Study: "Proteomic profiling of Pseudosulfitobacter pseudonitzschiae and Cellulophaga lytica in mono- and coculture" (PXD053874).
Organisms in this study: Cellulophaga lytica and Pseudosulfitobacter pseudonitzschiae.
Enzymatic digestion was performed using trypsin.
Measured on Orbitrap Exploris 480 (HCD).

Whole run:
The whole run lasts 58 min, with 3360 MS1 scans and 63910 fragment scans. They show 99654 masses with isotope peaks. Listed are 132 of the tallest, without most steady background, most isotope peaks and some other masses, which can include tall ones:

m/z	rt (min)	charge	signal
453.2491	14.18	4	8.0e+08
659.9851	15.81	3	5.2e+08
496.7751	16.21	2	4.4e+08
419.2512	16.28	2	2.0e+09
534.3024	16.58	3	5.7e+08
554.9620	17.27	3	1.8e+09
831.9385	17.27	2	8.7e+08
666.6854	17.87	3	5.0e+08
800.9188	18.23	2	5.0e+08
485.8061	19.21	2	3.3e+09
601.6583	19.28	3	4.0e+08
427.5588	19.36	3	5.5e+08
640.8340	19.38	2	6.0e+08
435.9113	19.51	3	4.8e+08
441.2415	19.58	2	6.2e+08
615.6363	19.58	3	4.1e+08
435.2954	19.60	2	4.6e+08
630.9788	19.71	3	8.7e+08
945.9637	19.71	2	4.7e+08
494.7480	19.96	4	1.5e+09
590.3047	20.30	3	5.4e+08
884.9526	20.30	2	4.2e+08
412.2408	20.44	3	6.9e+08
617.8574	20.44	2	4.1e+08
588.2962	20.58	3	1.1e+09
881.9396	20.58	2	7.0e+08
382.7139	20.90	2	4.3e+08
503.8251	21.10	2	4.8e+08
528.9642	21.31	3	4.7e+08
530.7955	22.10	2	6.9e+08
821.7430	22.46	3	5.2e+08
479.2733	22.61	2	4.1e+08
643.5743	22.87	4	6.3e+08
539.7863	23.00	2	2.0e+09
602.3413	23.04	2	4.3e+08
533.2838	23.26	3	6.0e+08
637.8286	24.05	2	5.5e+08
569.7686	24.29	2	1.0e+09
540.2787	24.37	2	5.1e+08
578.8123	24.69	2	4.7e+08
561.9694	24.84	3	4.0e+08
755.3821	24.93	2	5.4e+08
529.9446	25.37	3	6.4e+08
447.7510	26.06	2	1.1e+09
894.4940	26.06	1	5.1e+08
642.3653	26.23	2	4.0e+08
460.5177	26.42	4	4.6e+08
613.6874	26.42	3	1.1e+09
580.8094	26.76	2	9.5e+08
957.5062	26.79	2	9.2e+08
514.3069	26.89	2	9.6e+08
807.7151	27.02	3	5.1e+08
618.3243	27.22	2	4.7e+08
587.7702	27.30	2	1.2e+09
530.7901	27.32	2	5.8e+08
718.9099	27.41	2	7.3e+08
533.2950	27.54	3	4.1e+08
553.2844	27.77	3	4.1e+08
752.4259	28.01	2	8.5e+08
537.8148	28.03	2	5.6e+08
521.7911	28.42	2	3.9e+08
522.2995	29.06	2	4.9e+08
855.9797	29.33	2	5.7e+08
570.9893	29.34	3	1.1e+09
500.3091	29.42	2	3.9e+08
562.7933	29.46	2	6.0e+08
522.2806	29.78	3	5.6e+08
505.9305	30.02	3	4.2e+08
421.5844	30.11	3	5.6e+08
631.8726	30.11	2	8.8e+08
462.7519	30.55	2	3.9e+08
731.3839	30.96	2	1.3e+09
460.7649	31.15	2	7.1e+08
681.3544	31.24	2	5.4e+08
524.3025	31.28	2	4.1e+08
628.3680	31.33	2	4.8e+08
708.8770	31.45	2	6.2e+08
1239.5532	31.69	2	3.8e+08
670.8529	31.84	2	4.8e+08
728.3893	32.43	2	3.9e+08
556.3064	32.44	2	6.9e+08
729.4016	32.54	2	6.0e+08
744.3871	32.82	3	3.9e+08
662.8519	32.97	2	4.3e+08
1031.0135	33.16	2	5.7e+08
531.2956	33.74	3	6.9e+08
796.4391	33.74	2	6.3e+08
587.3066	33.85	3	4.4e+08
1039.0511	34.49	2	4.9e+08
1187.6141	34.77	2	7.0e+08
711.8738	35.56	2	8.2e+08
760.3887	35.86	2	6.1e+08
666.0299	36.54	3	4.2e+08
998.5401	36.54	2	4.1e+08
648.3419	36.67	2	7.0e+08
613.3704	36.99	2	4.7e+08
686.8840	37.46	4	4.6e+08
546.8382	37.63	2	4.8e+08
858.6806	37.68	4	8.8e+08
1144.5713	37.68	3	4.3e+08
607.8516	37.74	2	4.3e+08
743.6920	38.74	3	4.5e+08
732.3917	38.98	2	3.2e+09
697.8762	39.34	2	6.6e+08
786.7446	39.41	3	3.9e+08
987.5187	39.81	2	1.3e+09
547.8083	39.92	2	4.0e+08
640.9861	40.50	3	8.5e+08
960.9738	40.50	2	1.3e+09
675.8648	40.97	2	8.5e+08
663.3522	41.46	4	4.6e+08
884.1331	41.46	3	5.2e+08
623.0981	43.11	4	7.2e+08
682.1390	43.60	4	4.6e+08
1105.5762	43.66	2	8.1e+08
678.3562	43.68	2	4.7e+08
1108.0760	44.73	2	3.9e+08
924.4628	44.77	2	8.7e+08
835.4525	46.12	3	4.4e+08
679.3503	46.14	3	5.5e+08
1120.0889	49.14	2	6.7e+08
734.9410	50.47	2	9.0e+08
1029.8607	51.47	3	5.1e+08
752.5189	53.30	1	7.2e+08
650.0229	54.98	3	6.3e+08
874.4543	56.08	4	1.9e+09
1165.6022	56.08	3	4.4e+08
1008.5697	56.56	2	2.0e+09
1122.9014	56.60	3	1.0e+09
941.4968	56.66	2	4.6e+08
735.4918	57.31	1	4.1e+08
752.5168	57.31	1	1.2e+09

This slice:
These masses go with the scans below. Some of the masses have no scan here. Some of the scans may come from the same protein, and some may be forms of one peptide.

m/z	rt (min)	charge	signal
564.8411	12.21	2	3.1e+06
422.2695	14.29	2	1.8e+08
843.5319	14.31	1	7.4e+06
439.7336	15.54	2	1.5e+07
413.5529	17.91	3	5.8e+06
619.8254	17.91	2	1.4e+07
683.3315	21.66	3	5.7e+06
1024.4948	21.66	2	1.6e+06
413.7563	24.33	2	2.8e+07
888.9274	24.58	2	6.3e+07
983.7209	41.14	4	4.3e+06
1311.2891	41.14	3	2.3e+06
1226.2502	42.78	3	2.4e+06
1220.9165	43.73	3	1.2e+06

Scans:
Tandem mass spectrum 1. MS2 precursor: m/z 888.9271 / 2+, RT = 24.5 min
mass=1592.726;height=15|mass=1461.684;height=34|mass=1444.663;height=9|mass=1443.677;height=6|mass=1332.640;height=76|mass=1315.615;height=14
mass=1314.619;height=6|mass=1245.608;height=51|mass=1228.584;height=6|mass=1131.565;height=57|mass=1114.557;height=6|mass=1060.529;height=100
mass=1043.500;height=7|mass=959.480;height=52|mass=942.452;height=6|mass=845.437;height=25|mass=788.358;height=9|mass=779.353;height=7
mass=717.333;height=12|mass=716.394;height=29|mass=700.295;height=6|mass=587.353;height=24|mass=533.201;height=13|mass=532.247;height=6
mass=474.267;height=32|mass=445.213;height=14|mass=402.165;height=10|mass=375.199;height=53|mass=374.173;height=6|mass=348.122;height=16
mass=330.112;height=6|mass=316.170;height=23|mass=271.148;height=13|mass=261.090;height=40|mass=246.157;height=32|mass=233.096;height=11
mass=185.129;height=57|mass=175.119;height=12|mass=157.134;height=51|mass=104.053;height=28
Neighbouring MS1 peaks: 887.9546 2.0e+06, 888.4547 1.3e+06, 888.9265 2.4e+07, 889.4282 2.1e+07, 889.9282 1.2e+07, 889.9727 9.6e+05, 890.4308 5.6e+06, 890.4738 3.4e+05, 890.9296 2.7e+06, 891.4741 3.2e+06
Fragment assignments:
- 175.119: y1 +R
- 246.157: y2 +A
- 375.199: y3 +E
- 474.267: y4 +V
- 587.353: y5 +L
- 716.394: y6 +E
- 845.437: y7 +E
- 959.480: y8 +N
- 1060.529: y9 +T
- 1131.565: y10 +A
- 1245.608: y11 +N
- 1332.640: y12 +S
- 1461.684: y13 +E
- 1592.726: y14 +M
- 185.129: b2 +AI
- 316.170: b3 +M
- 445.213: b4 +E
- 532.247: b5 +S
- 942.452: y8-NH3
- 1043.500: y9-NH3
- 1228.584: y11-NH3
- 1314.619: y12-H2O
- 1315.615: y12-NH3
- 1443.677: y13-H2O
- 1444.663: y13-NH3
- 788.358: y14-NH3^2
- 700.295: b7-NH3
- 157.134: a2
- 233.096: ME-CO internal
- 261.090: ME internal
- 330.112: MES-H2O internal
- 348.122: MES internal
- 374.173: IME internal
- 402.165: ESNA internal
- 104.053: imm M
Proposed peptide: AIMESNATNEELVEAR [99%]
Protein: Chromosome partitioning protein ParA (Celly_2706, F0RAG0)

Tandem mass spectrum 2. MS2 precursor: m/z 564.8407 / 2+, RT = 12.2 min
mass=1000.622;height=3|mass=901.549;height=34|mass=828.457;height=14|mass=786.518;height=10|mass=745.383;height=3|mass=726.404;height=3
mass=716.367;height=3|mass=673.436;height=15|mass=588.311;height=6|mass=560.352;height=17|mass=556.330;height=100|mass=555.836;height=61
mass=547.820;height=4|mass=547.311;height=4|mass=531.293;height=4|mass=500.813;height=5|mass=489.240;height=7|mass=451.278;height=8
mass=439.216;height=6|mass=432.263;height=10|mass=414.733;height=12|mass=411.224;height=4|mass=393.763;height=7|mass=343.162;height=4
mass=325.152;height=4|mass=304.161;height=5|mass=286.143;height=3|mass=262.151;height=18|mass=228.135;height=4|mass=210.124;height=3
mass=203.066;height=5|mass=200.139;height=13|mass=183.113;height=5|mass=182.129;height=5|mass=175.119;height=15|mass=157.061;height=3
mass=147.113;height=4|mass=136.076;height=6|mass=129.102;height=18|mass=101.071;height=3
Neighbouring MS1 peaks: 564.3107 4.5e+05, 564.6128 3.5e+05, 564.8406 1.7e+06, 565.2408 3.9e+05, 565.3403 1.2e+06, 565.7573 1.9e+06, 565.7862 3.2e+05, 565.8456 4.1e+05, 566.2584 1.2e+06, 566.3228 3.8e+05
Fragment assignments:
- 175.119: y1 +R
- 304.161: y2 +E
- 432.263: y3 +K
- 560.352: y4 +K
- 673.436: y5 +L
- 786.518: y6 +L
- 393.763: y6^2
- 901.549: y7 +D
- 451.278: y7^2
- 1000.622: y8 +V
- 500.813: y8^2
- 228.135: b2 +QV
- 343.162: b3 +D
- 210.124: b2-H2O
- 325.152: b3-H2O
- 439.216: b4-NH3
- 101.071: a1
- 200.139: a2
- 555.836: prec-H2O^2
- 556.330: prec-NH3^2
Proposed peptide: QVDLLKKER [99%]
Protein: Chromosome partitioning protein ParA (Celly_2706, F0RAG0)

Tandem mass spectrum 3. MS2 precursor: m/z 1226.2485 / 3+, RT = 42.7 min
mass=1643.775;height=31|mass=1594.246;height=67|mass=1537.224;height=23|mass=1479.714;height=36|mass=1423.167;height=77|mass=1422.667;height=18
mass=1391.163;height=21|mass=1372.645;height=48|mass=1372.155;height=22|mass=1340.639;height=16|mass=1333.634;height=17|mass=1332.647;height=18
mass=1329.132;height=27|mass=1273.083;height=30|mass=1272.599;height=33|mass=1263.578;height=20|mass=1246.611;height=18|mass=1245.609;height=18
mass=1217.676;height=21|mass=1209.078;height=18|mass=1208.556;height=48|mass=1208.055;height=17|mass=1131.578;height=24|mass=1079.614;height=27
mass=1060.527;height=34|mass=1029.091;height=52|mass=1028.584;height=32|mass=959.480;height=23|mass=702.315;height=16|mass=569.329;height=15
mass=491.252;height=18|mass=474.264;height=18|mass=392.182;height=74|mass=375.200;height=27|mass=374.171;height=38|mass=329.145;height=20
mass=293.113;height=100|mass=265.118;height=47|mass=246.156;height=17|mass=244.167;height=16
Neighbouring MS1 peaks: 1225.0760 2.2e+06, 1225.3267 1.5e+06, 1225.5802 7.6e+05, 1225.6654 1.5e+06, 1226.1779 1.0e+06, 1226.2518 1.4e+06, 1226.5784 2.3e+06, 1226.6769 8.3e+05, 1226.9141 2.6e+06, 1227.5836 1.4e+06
Relative to scan 1, this peptide measures about 1899.88 Da heavier. Recurring here: that scan's y2, y3, y4, y8, y9, y11 and y12.
Fragment assignments:
- 246.156: y2 +AR
- 375.200: y3 +E
- 474.264: y4 +V
- 959.480: y8
- 1060.527: y9 +T
- 1245.609: y11 +NA
- 1332.647: y12 +S
- 1208.055: y21^2
- 1372.155: y24^2 +SLQ
- 1422.667: y25^2 +T
- 293.113: b2 +EY
- 392.182: b3 +V
- 491.252: b4 +V
- 1263.578: y22-NH3^2
- 374.171: b3-H2O
- 702.315: b6-H2O
- 265.118: a2
- 329.145: VND internal
- 1208.556: y21^2 iso1
- 1246.611: y11 iso1
- 1372.645: y24^2 iso1
Proposed peptide: EYVVNDLTSLQSEYDKAIM(ox)ESNATNEELVEAR [90%]
Protein: Chromosome partitioning protein ParA (Celly_2706, F0RAG0)

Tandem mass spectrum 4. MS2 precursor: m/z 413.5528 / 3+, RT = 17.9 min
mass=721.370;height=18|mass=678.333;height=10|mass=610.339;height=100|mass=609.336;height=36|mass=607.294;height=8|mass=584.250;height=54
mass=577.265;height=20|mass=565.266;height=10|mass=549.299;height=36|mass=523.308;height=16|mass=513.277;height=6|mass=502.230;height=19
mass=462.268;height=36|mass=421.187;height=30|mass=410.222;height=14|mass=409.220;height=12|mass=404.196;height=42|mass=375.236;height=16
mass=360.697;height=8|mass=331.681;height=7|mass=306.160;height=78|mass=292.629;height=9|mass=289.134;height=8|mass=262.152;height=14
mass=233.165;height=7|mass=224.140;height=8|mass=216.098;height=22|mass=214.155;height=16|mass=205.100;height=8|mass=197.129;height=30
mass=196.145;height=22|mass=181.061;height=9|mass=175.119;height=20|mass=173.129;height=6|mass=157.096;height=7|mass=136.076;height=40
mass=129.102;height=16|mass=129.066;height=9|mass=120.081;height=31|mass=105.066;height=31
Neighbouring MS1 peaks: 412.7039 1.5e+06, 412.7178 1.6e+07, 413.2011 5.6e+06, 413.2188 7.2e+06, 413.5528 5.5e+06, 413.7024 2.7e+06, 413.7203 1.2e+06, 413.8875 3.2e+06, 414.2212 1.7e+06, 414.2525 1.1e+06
Fragment assignments:
- 175.119: y1 +R
- 262.152: y2 +S
- 375.236: y3 +L
- 462.268: y4 +S
- 549.299: y5 +S
- 577.265: b5
- 289.134: b5^2
- 205.100: a2
Proposed peptide: TMKTDISSLSR [99%]
Protein: Chromosome partitioning protein ParA (Celly_2706, F0RAG0)

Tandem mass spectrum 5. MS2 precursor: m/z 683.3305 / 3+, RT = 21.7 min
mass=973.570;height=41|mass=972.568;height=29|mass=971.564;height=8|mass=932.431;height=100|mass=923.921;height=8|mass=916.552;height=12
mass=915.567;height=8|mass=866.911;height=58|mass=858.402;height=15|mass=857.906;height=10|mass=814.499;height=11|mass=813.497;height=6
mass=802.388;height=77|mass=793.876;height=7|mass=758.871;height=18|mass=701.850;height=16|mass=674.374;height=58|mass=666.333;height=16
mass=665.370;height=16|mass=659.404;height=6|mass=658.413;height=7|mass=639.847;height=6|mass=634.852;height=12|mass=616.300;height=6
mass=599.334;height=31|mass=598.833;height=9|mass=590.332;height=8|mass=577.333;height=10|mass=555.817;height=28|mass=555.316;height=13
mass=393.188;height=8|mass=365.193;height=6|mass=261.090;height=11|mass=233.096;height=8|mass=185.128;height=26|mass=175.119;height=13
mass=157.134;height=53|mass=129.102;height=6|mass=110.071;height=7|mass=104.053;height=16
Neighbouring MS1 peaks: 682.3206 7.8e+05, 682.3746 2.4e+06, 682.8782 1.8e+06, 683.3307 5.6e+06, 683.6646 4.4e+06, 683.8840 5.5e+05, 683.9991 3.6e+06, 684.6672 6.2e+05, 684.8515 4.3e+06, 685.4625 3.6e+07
Fragment assignments:
- 175.119: y1 +R
- 666.333: y11^2
- 701.850: y12^2 +A
- 758.871: y13^2 +N
- 802.388: y14^2 +S
- 866.911: y15^2 +E
- 185.128: b2 +AI
- 793.876: y14-NH3^2
- 857.906: y15-H2O^2
- 858.402: y15-NH3^2
- 923.921: y16-NH3^2
- 157.134: a2
- 233.096: ME-CO internal
- 261.090: ME internal
- 104.053: imm M
Proposed peptide: AIMESNATNEELVEARDR [90%]
Protein: Chromosome partitioning protein ParA (Celly_2706, F0RAG0)

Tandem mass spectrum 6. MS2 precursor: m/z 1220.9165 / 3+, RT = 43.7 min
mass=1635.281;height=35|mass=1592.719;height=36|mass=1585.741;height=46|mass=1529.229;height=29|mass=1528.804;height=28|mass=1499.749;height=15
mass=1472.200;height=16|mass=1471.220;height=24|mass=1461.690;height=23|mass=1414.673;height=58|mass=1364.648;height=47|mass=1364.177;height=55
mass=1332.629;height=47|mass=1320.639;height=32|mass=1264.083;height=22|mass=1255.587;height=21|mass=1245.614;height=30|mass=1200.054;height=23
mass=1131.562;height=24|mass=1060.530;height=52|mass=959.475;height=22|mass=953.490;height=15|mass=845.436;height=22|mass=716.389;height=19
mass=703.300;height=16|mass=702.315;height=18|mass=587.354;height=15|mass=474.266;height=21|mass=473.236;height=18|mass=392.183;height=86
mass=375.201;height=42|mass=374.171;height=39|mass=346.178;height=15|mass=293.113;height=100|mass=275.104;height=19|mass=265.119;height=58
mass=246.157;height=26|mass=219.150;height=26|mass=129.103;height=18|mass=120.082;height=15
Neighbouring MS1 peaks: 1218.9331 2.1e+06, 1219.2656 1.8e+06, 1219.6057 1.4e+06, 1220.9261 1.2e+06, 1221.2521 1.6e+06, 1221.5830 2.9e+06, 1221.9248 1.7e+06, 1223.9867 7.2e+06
Against scan 3, the neutral mass is about 16.00 Da lighter. Recurring here: scan 3's b3, y2, y3, y4, y8, y9, y11 and y12. Shifted by that mass, divided by the ion's charge: scan 3's y21^2 to 1200.054, y25^2 to 1414.673.
Fragment assignments:
- 246.157: y2 +AR
- 375.201: y3 +E
- 474.266: y4 +V
- 587.354: y5 +L
- 716.389: y6 +E
- 845.436: y7 +E
- 959.475: y8 +N
- 1060.530: y9 +T
- 1131.562: y10 +A
- 1245.614: y11 +N
- 1332.629: y12 +S
- 1461.690: y13 +E
- 1592.719: y14 +M
- 1200.054: y21^2
- 1264.083: y22^2 +Q
- 1320.639: y23^2 +L
- 1414.673: y25^2 +TS
- 1471.220: y26^2 +L
- 1585.741: y28^2 +ND
- 1635.281: y29^2 +V
- 293.113: b2 +EY
- 392.183: b3 +V
- 1255.587: y22-NH3^2
- 275.104: b2-H2O
- 374.171: b3-H2O
- 473.236: b4-H2O
- 702.315: b6-H2O
- 703.300: b6-NH3
- 265.119: a2
Proposed peptide: EYVVNDLTSLQSEYDKAIMESNATNEELVEAR [99%]
Protein: Chromosome partitioning protein ParA (Celly_2706, F0RAG0)

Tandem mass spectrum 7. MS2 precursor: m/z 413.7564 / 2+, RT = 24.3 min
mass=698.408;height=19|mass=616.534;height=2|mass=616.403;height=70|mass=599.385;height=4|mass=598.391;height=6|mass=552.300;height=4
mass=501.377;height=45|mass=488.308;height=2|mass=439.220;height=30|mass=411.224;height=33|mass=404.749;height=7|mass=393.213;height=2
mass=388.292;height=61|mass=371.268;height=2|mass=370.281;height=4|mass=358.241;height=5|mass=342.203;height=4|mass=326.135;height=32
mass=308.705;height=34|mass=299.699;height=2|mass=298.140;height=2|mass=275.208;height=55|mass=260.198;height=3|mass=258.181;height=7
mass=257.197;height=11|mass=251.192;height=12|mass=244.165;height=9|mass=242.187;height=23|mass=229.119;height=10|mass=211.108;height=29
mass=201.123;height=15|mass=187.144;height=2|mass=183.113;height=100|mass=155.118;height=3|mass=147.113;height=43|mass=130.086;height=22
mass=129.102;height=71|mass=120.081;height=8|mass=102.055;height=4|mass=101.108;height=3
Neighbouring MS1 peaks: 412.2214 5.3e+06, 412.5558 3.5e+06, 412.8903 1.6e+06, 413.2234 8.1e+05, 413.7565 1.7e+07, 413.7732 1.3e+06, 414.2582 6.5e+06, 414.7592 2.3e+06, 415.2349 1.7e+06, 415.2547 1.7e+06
Fragment assignments:
- 147.113: y1 +K
- 275.208: y2 +K
- 388.292: y3 +L
- 501.377: y4 +L
- 251.192: y4^2
- 616.403: y5 +D
- 308.705: y5^2
- 358.241: y6^2 +V
- 211.108: b2 +(pyro)-QV
- 326.135: b3 +D
- 439.220: b4 +L
- 552.300: b5 +L
- 129.102: y1-H2O
- 130.086: y1-NH3
- 257.197: y2-H2O
- 258.181: y2-NH3
- 370.281: y3-H2O
- 371.268: y3-NH3
- 598.391: y5-H2O
- 299.699: y5-H2O^2
- 183.113: a2
- 298.140: a3
- 411.224: a4
- 404.749: prec-H2O^2
- 201.123: DL-CO internal
- 229.119: DL internal
- 242.187: LK internal
- 342.203: DLL internal
- 101.108: imm K
Proposed peptide: (pyro)-QVDLLKK [99%]
Protein: Chromosome partitioning protein ParA (Celly_2706, F0RAG0)

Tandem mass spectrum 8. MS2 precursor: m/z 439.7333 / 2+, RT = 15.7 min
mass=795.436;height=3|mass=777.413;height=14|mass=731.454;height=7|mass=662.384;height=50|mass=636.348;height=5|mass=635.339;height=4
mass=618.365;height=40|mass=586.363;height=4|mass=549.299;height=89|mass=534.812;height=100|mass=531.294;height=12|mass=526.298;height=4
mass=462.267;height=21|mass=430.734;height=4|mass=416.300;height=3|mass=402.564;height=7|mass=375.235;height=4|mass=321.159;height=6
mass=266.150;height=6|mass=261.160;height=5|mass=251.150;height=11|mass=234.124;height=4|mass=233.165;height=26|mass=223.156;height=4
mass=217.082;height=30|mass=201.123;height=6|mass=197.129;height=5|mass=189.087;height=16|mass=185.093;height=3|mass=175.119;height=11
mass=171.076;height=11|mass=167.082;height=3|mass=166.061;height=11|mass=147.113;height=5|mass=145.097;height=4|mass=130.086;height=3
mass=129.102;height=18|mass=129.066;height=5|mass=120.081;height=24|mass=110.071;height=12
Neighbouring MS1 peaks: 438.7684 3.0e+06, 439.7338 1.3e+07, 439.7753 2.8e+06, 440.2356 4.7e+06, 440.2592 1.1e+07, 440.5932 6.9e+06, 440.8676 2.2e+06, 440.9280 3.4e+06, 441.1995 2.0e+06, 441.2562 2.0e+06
Against scan 4, this peptide measures about 360.18 Da lighter. Shared peaks include that scan's y1, y3, y4 and y5. Shifted by that mass: scan 4's b5 to 217.082 (b2 here).
Fragment assignments:
- 175.119: y1 +R
- 375.235: y3 +LS
- 462.267: y4 +S
- 549.299: y5 +S
- 662.384: y6 +I
- 777.413: y7 +D
- 217.082: b2 +TD
- 531.294: y5-H2O
- 266.150: y5-H2O^2
- 189.087: a2
- 201.123: IS internal
Proposed peptide: TDISSLSR [99%]
Protein: Chromosome partitioning protein ParA (Celly_2706, F0RAG0)

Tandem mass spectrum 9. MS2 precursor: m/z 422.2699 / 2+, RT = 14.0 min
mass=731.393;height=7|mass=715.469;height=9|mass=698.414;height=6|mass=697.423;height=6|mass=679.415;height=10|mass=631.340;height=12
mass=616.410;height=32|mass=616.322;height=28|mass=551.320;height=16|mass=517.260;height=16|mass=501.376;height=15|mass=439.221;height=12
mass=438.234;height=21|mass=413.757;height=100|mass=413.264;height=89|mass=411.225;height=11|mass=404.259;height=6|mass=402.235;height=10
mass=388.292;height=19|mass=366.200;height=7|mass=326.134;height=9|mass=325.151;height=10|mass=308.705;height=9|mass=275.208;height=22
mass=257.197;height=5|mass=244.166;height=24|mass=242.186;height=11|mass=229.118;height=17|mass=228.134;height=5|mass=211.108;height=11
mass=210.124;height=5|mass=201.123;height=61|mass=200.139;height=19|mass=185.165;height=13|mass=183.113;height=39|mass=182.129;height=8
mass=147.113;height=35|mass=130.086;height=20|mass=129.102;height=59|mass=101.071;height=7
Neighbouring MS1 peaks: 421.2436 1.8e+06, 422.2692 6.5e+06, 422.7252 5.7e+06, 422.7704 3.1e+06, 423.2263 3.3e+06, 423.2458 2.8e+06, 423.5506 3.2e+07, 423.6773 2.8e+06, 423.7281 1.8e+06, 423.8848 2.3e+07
Relative to scan 7, the neutral mass is about 17.03 Da heavier. Recurring here: scan 7's y1, y2, y3, y4, y5 and y5^2. Shifted by that mass: scan 7's b2 to 228.134.
Fragment assignments:
- 147.113: y1 +K
- 275.208: y2 +K
- 388.292: y3 +L
- 501.376: y4 +L
- 616.410: y5 +D
- 308.705: y5^2
- 715.469: y6 +V
- 228.134: b2 +QV
- 697.423: b6
- 129.102: y1-H2O
- 130.086: y1-NH3
- 257.197: y2-H2O
- 210.124: b2-H2O
- 211.108: b2-NH3
- 325.151: b3-H2O
- 326.134: b3-NH3
- 438.234: b4-H2O
- 439.221: b4-NH3
- 551.320: b5-H2O
- 679.415: b6-H2O
- 101.071: a1
- 200.139: a2
- 413.264: prec-H2O^2
- 413.757: prec-NH3^2
- 201.123: DL-CO internal
- 229.118: DL internal
- 242.186: LK internal
Proposed peptide: QVDLLKK [99%]
Protein: Chromosome partitioning protein ParA (Celly_2706, F0RAG0)

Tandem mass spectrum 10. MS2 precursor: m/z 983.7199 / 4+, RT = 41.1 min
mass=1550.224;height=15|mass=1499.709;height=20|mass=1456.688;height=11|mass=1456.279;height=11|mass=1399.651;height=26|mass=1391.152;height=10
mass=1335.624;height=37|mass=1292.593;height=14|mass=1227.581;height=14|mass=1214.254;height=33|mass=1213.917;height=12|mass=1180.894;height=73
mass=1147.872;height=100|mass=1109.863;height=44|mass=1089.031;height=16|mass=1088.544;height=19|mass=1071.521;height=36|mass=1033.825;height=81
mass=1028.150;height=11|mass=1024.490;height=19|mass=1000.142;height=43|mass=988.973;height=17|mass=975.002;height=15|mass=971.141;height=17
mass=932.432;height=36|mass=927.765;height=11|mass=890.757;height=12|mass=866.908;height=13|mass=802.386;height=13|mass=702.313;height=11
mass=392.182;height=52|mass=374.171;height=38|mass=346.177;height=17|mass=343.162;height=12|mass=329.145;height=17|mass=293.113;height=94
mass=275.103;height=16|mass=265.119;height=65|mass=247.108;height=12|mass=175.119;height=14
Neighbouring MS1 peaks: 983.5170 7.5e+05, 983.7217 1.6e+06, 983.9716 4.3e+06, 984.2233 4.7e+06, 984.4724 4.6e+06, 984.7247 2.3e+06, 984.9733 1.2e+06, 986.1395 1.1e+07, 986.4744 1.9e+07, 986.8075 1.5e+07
Against scan 6, this peptide measures about 271.12 Da heavier. The peaks in common include scan 6's b2 and b3. Moved by the same mass, divided by the ion's charge: that scan's y21^2 to 1335.624 (y23^2 here), y22^2 to 1399.651 (y24^2 here), y25^2 to 1550.224 (y27^2 here).
Fragment assignments:
- 175.119: y1 +R
- 802.386: y14^2
- 866.908: y15^2 +E
- 932.432: y16^2 +M
- 988.973: y17^2 +I
- 1024.490: y18^2 +A
- 1088.544: y19^2 +K
- 1227.581: y21^2 +YD
- 1335.624: y23^2 +SE
- 890.757: y23^3
- 1399.651: y24^2 +Q
- 971.141: y25^3 +L
- 1499.709: y26^2 +S
- 1000.142: y26^3
- 1550.224: y27^2 +T
- 1033.825: y27^3
- 1071.521: y28^3 +L
- 1109.863: y29^3 +D
- 1147.872: y30^3 +N
- 1180.894: y31^3 +V
- 1213.917: y32^3 +V
- 293.113: b2 +EY
- 392.182: b3 +V
- 275.103: b2-H2O
- 374.171: b3-H2O
- 702.313: b6-H2O
- 1292.593: b23-NH3^2
- 265.119: a2
- 329.145: VND internal
- 343.162: NDL internal
- 1214.254: y32^3 iso1
Proposed peptide: EYVVNDLTSLQSEYDKAIMESNATNEELVEARDR [99%]
Protein: Chromosome partitioning protein ParA (Celly_2706, F0RAG0)

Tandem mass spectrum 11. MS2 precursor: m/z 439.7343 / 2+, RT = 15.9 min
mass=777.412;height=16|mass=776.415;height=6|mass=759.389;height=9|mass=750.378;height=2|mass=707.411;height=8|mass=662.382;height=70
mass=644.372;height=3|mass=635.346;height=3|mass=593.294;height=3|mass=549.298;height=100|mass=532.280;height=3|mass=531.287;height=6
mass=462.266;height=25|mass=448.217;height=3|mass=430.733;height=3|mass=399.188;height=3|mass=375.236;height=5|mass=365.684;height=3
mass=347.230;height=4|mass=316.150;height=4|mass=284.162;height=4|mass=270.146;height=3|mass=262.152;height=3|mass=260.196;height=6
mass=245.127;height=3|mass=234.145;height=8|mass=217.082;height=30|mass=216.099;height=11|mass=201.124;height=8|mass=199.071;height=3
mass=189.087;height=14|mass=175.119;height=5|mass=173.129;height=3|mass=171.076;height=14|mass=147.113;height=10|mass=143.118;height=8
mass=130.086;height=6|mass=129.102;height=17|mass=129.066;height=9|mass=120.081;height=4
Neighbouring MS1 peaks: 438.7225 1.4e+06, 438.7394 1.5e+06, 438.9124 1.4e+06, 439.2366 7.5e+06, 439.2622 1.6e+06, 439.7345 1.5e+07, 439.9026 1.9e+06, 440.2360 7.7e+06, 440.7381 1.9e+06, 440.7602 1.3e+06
Same precursor as scan 8 and at about the same time. The peaks in common include scan 8's b2, y1, y3, y4, y5, y6 and y7.
Fragment assignments:
- 175.119: y1 +R
- 262.152: y2 +S
- 375.236: y3 +L
- 462.266: y4 +S
- 549.298: y5 +S
- 662.382: y6 +I
- 777.412: y7 +D
- 217.082: b2 +TD
- 245.127: y2-NH3
- 531.287: y5-H2O
- 532.280: y5-NH3
- 644.372: y6-H2O
- 759.389: y7-H2O
- 199.071: b2-H2O
- 399.188: b4-H2O
- 189.087: a2
- 430.733: prec-H2O^2
- 173.129: IS-CO internal
- 201.124: IS internal
- 316.150: DIS internal
Proposed peptide: TDISSLSR [99%]
Protein: Chromosome partitioning protein ParA (Celly_2706, F0RAG0)

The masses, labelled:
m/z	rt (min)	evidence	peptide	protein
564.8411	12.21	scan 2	QVDLLKKER	Chromosome partitioning protein ParA (F0RAG0)
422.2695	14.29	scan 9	QVDLLKK	Chromosome partitioning protein ParA (F0RAG0)
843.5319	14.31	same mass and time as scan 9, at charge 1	QVDLLKK	Chromosome partitioning protein ParA (F0RAG0)
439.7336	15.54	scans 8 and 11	TDISSLSR	Chromosome partitioning protein ParA (F0RAG0)
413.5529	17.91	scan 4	TMKTDISSLSR	Chromosome partitioning protein ParA (F0RAG0)
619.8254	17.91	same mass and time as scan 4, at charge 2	TMKTDISSLSR	Chromosome partitioning protein ParA (F0RAG0)
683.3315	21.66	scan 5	AIMESNATNEELVEARDR	Chromosome partitioning protein ParA (F0RAG0)
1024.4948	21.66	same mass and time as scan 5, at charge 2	AIMESNATNEELVEARDR	Chromosome partitioning protein ParA (F0RAG0)
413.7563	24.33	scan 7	(pyro)-QVDLLKK	Chromosome partitioning protein ParA (F0RAG0)
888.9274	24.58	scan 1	AIMESNATNEELVEAR	Chromosome partitioning protein ParA (F0RAG0)
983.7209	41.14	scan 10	EYVVNDLTSLQSEYDKAIMESNATNEELVEARDR	Chromosome partitioning protein ParA (F0RAG0)
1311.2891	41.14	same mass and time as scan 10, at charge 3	EYVVNDLTSLQSEYDKAIMESNATNEELVEARDR	Chromosome partitioning protein ParA (F0RAG0)
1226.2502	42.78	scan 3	EYVVNDLTSLQSEYDKAIM(ox)ESNATNEELVEAR	Chromosome partitioning protein ParA (F0RAG0)
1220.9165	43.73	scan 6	EYVVNDLTSLQSEYDKAIMESNATNEELVEAR	Chromosome partitioning protein ParA (F0RAG0)

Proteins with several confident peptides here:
- Scans 1, 2, 3, 4, 5, 6, 7, 8, 9, 10 and 11: 8 peptides of Chromosome partitioning protein ParA (Celly_2706, F0RAG0). These scans cover residues 47-80, 90-100 and 104-112 of its 295 residues.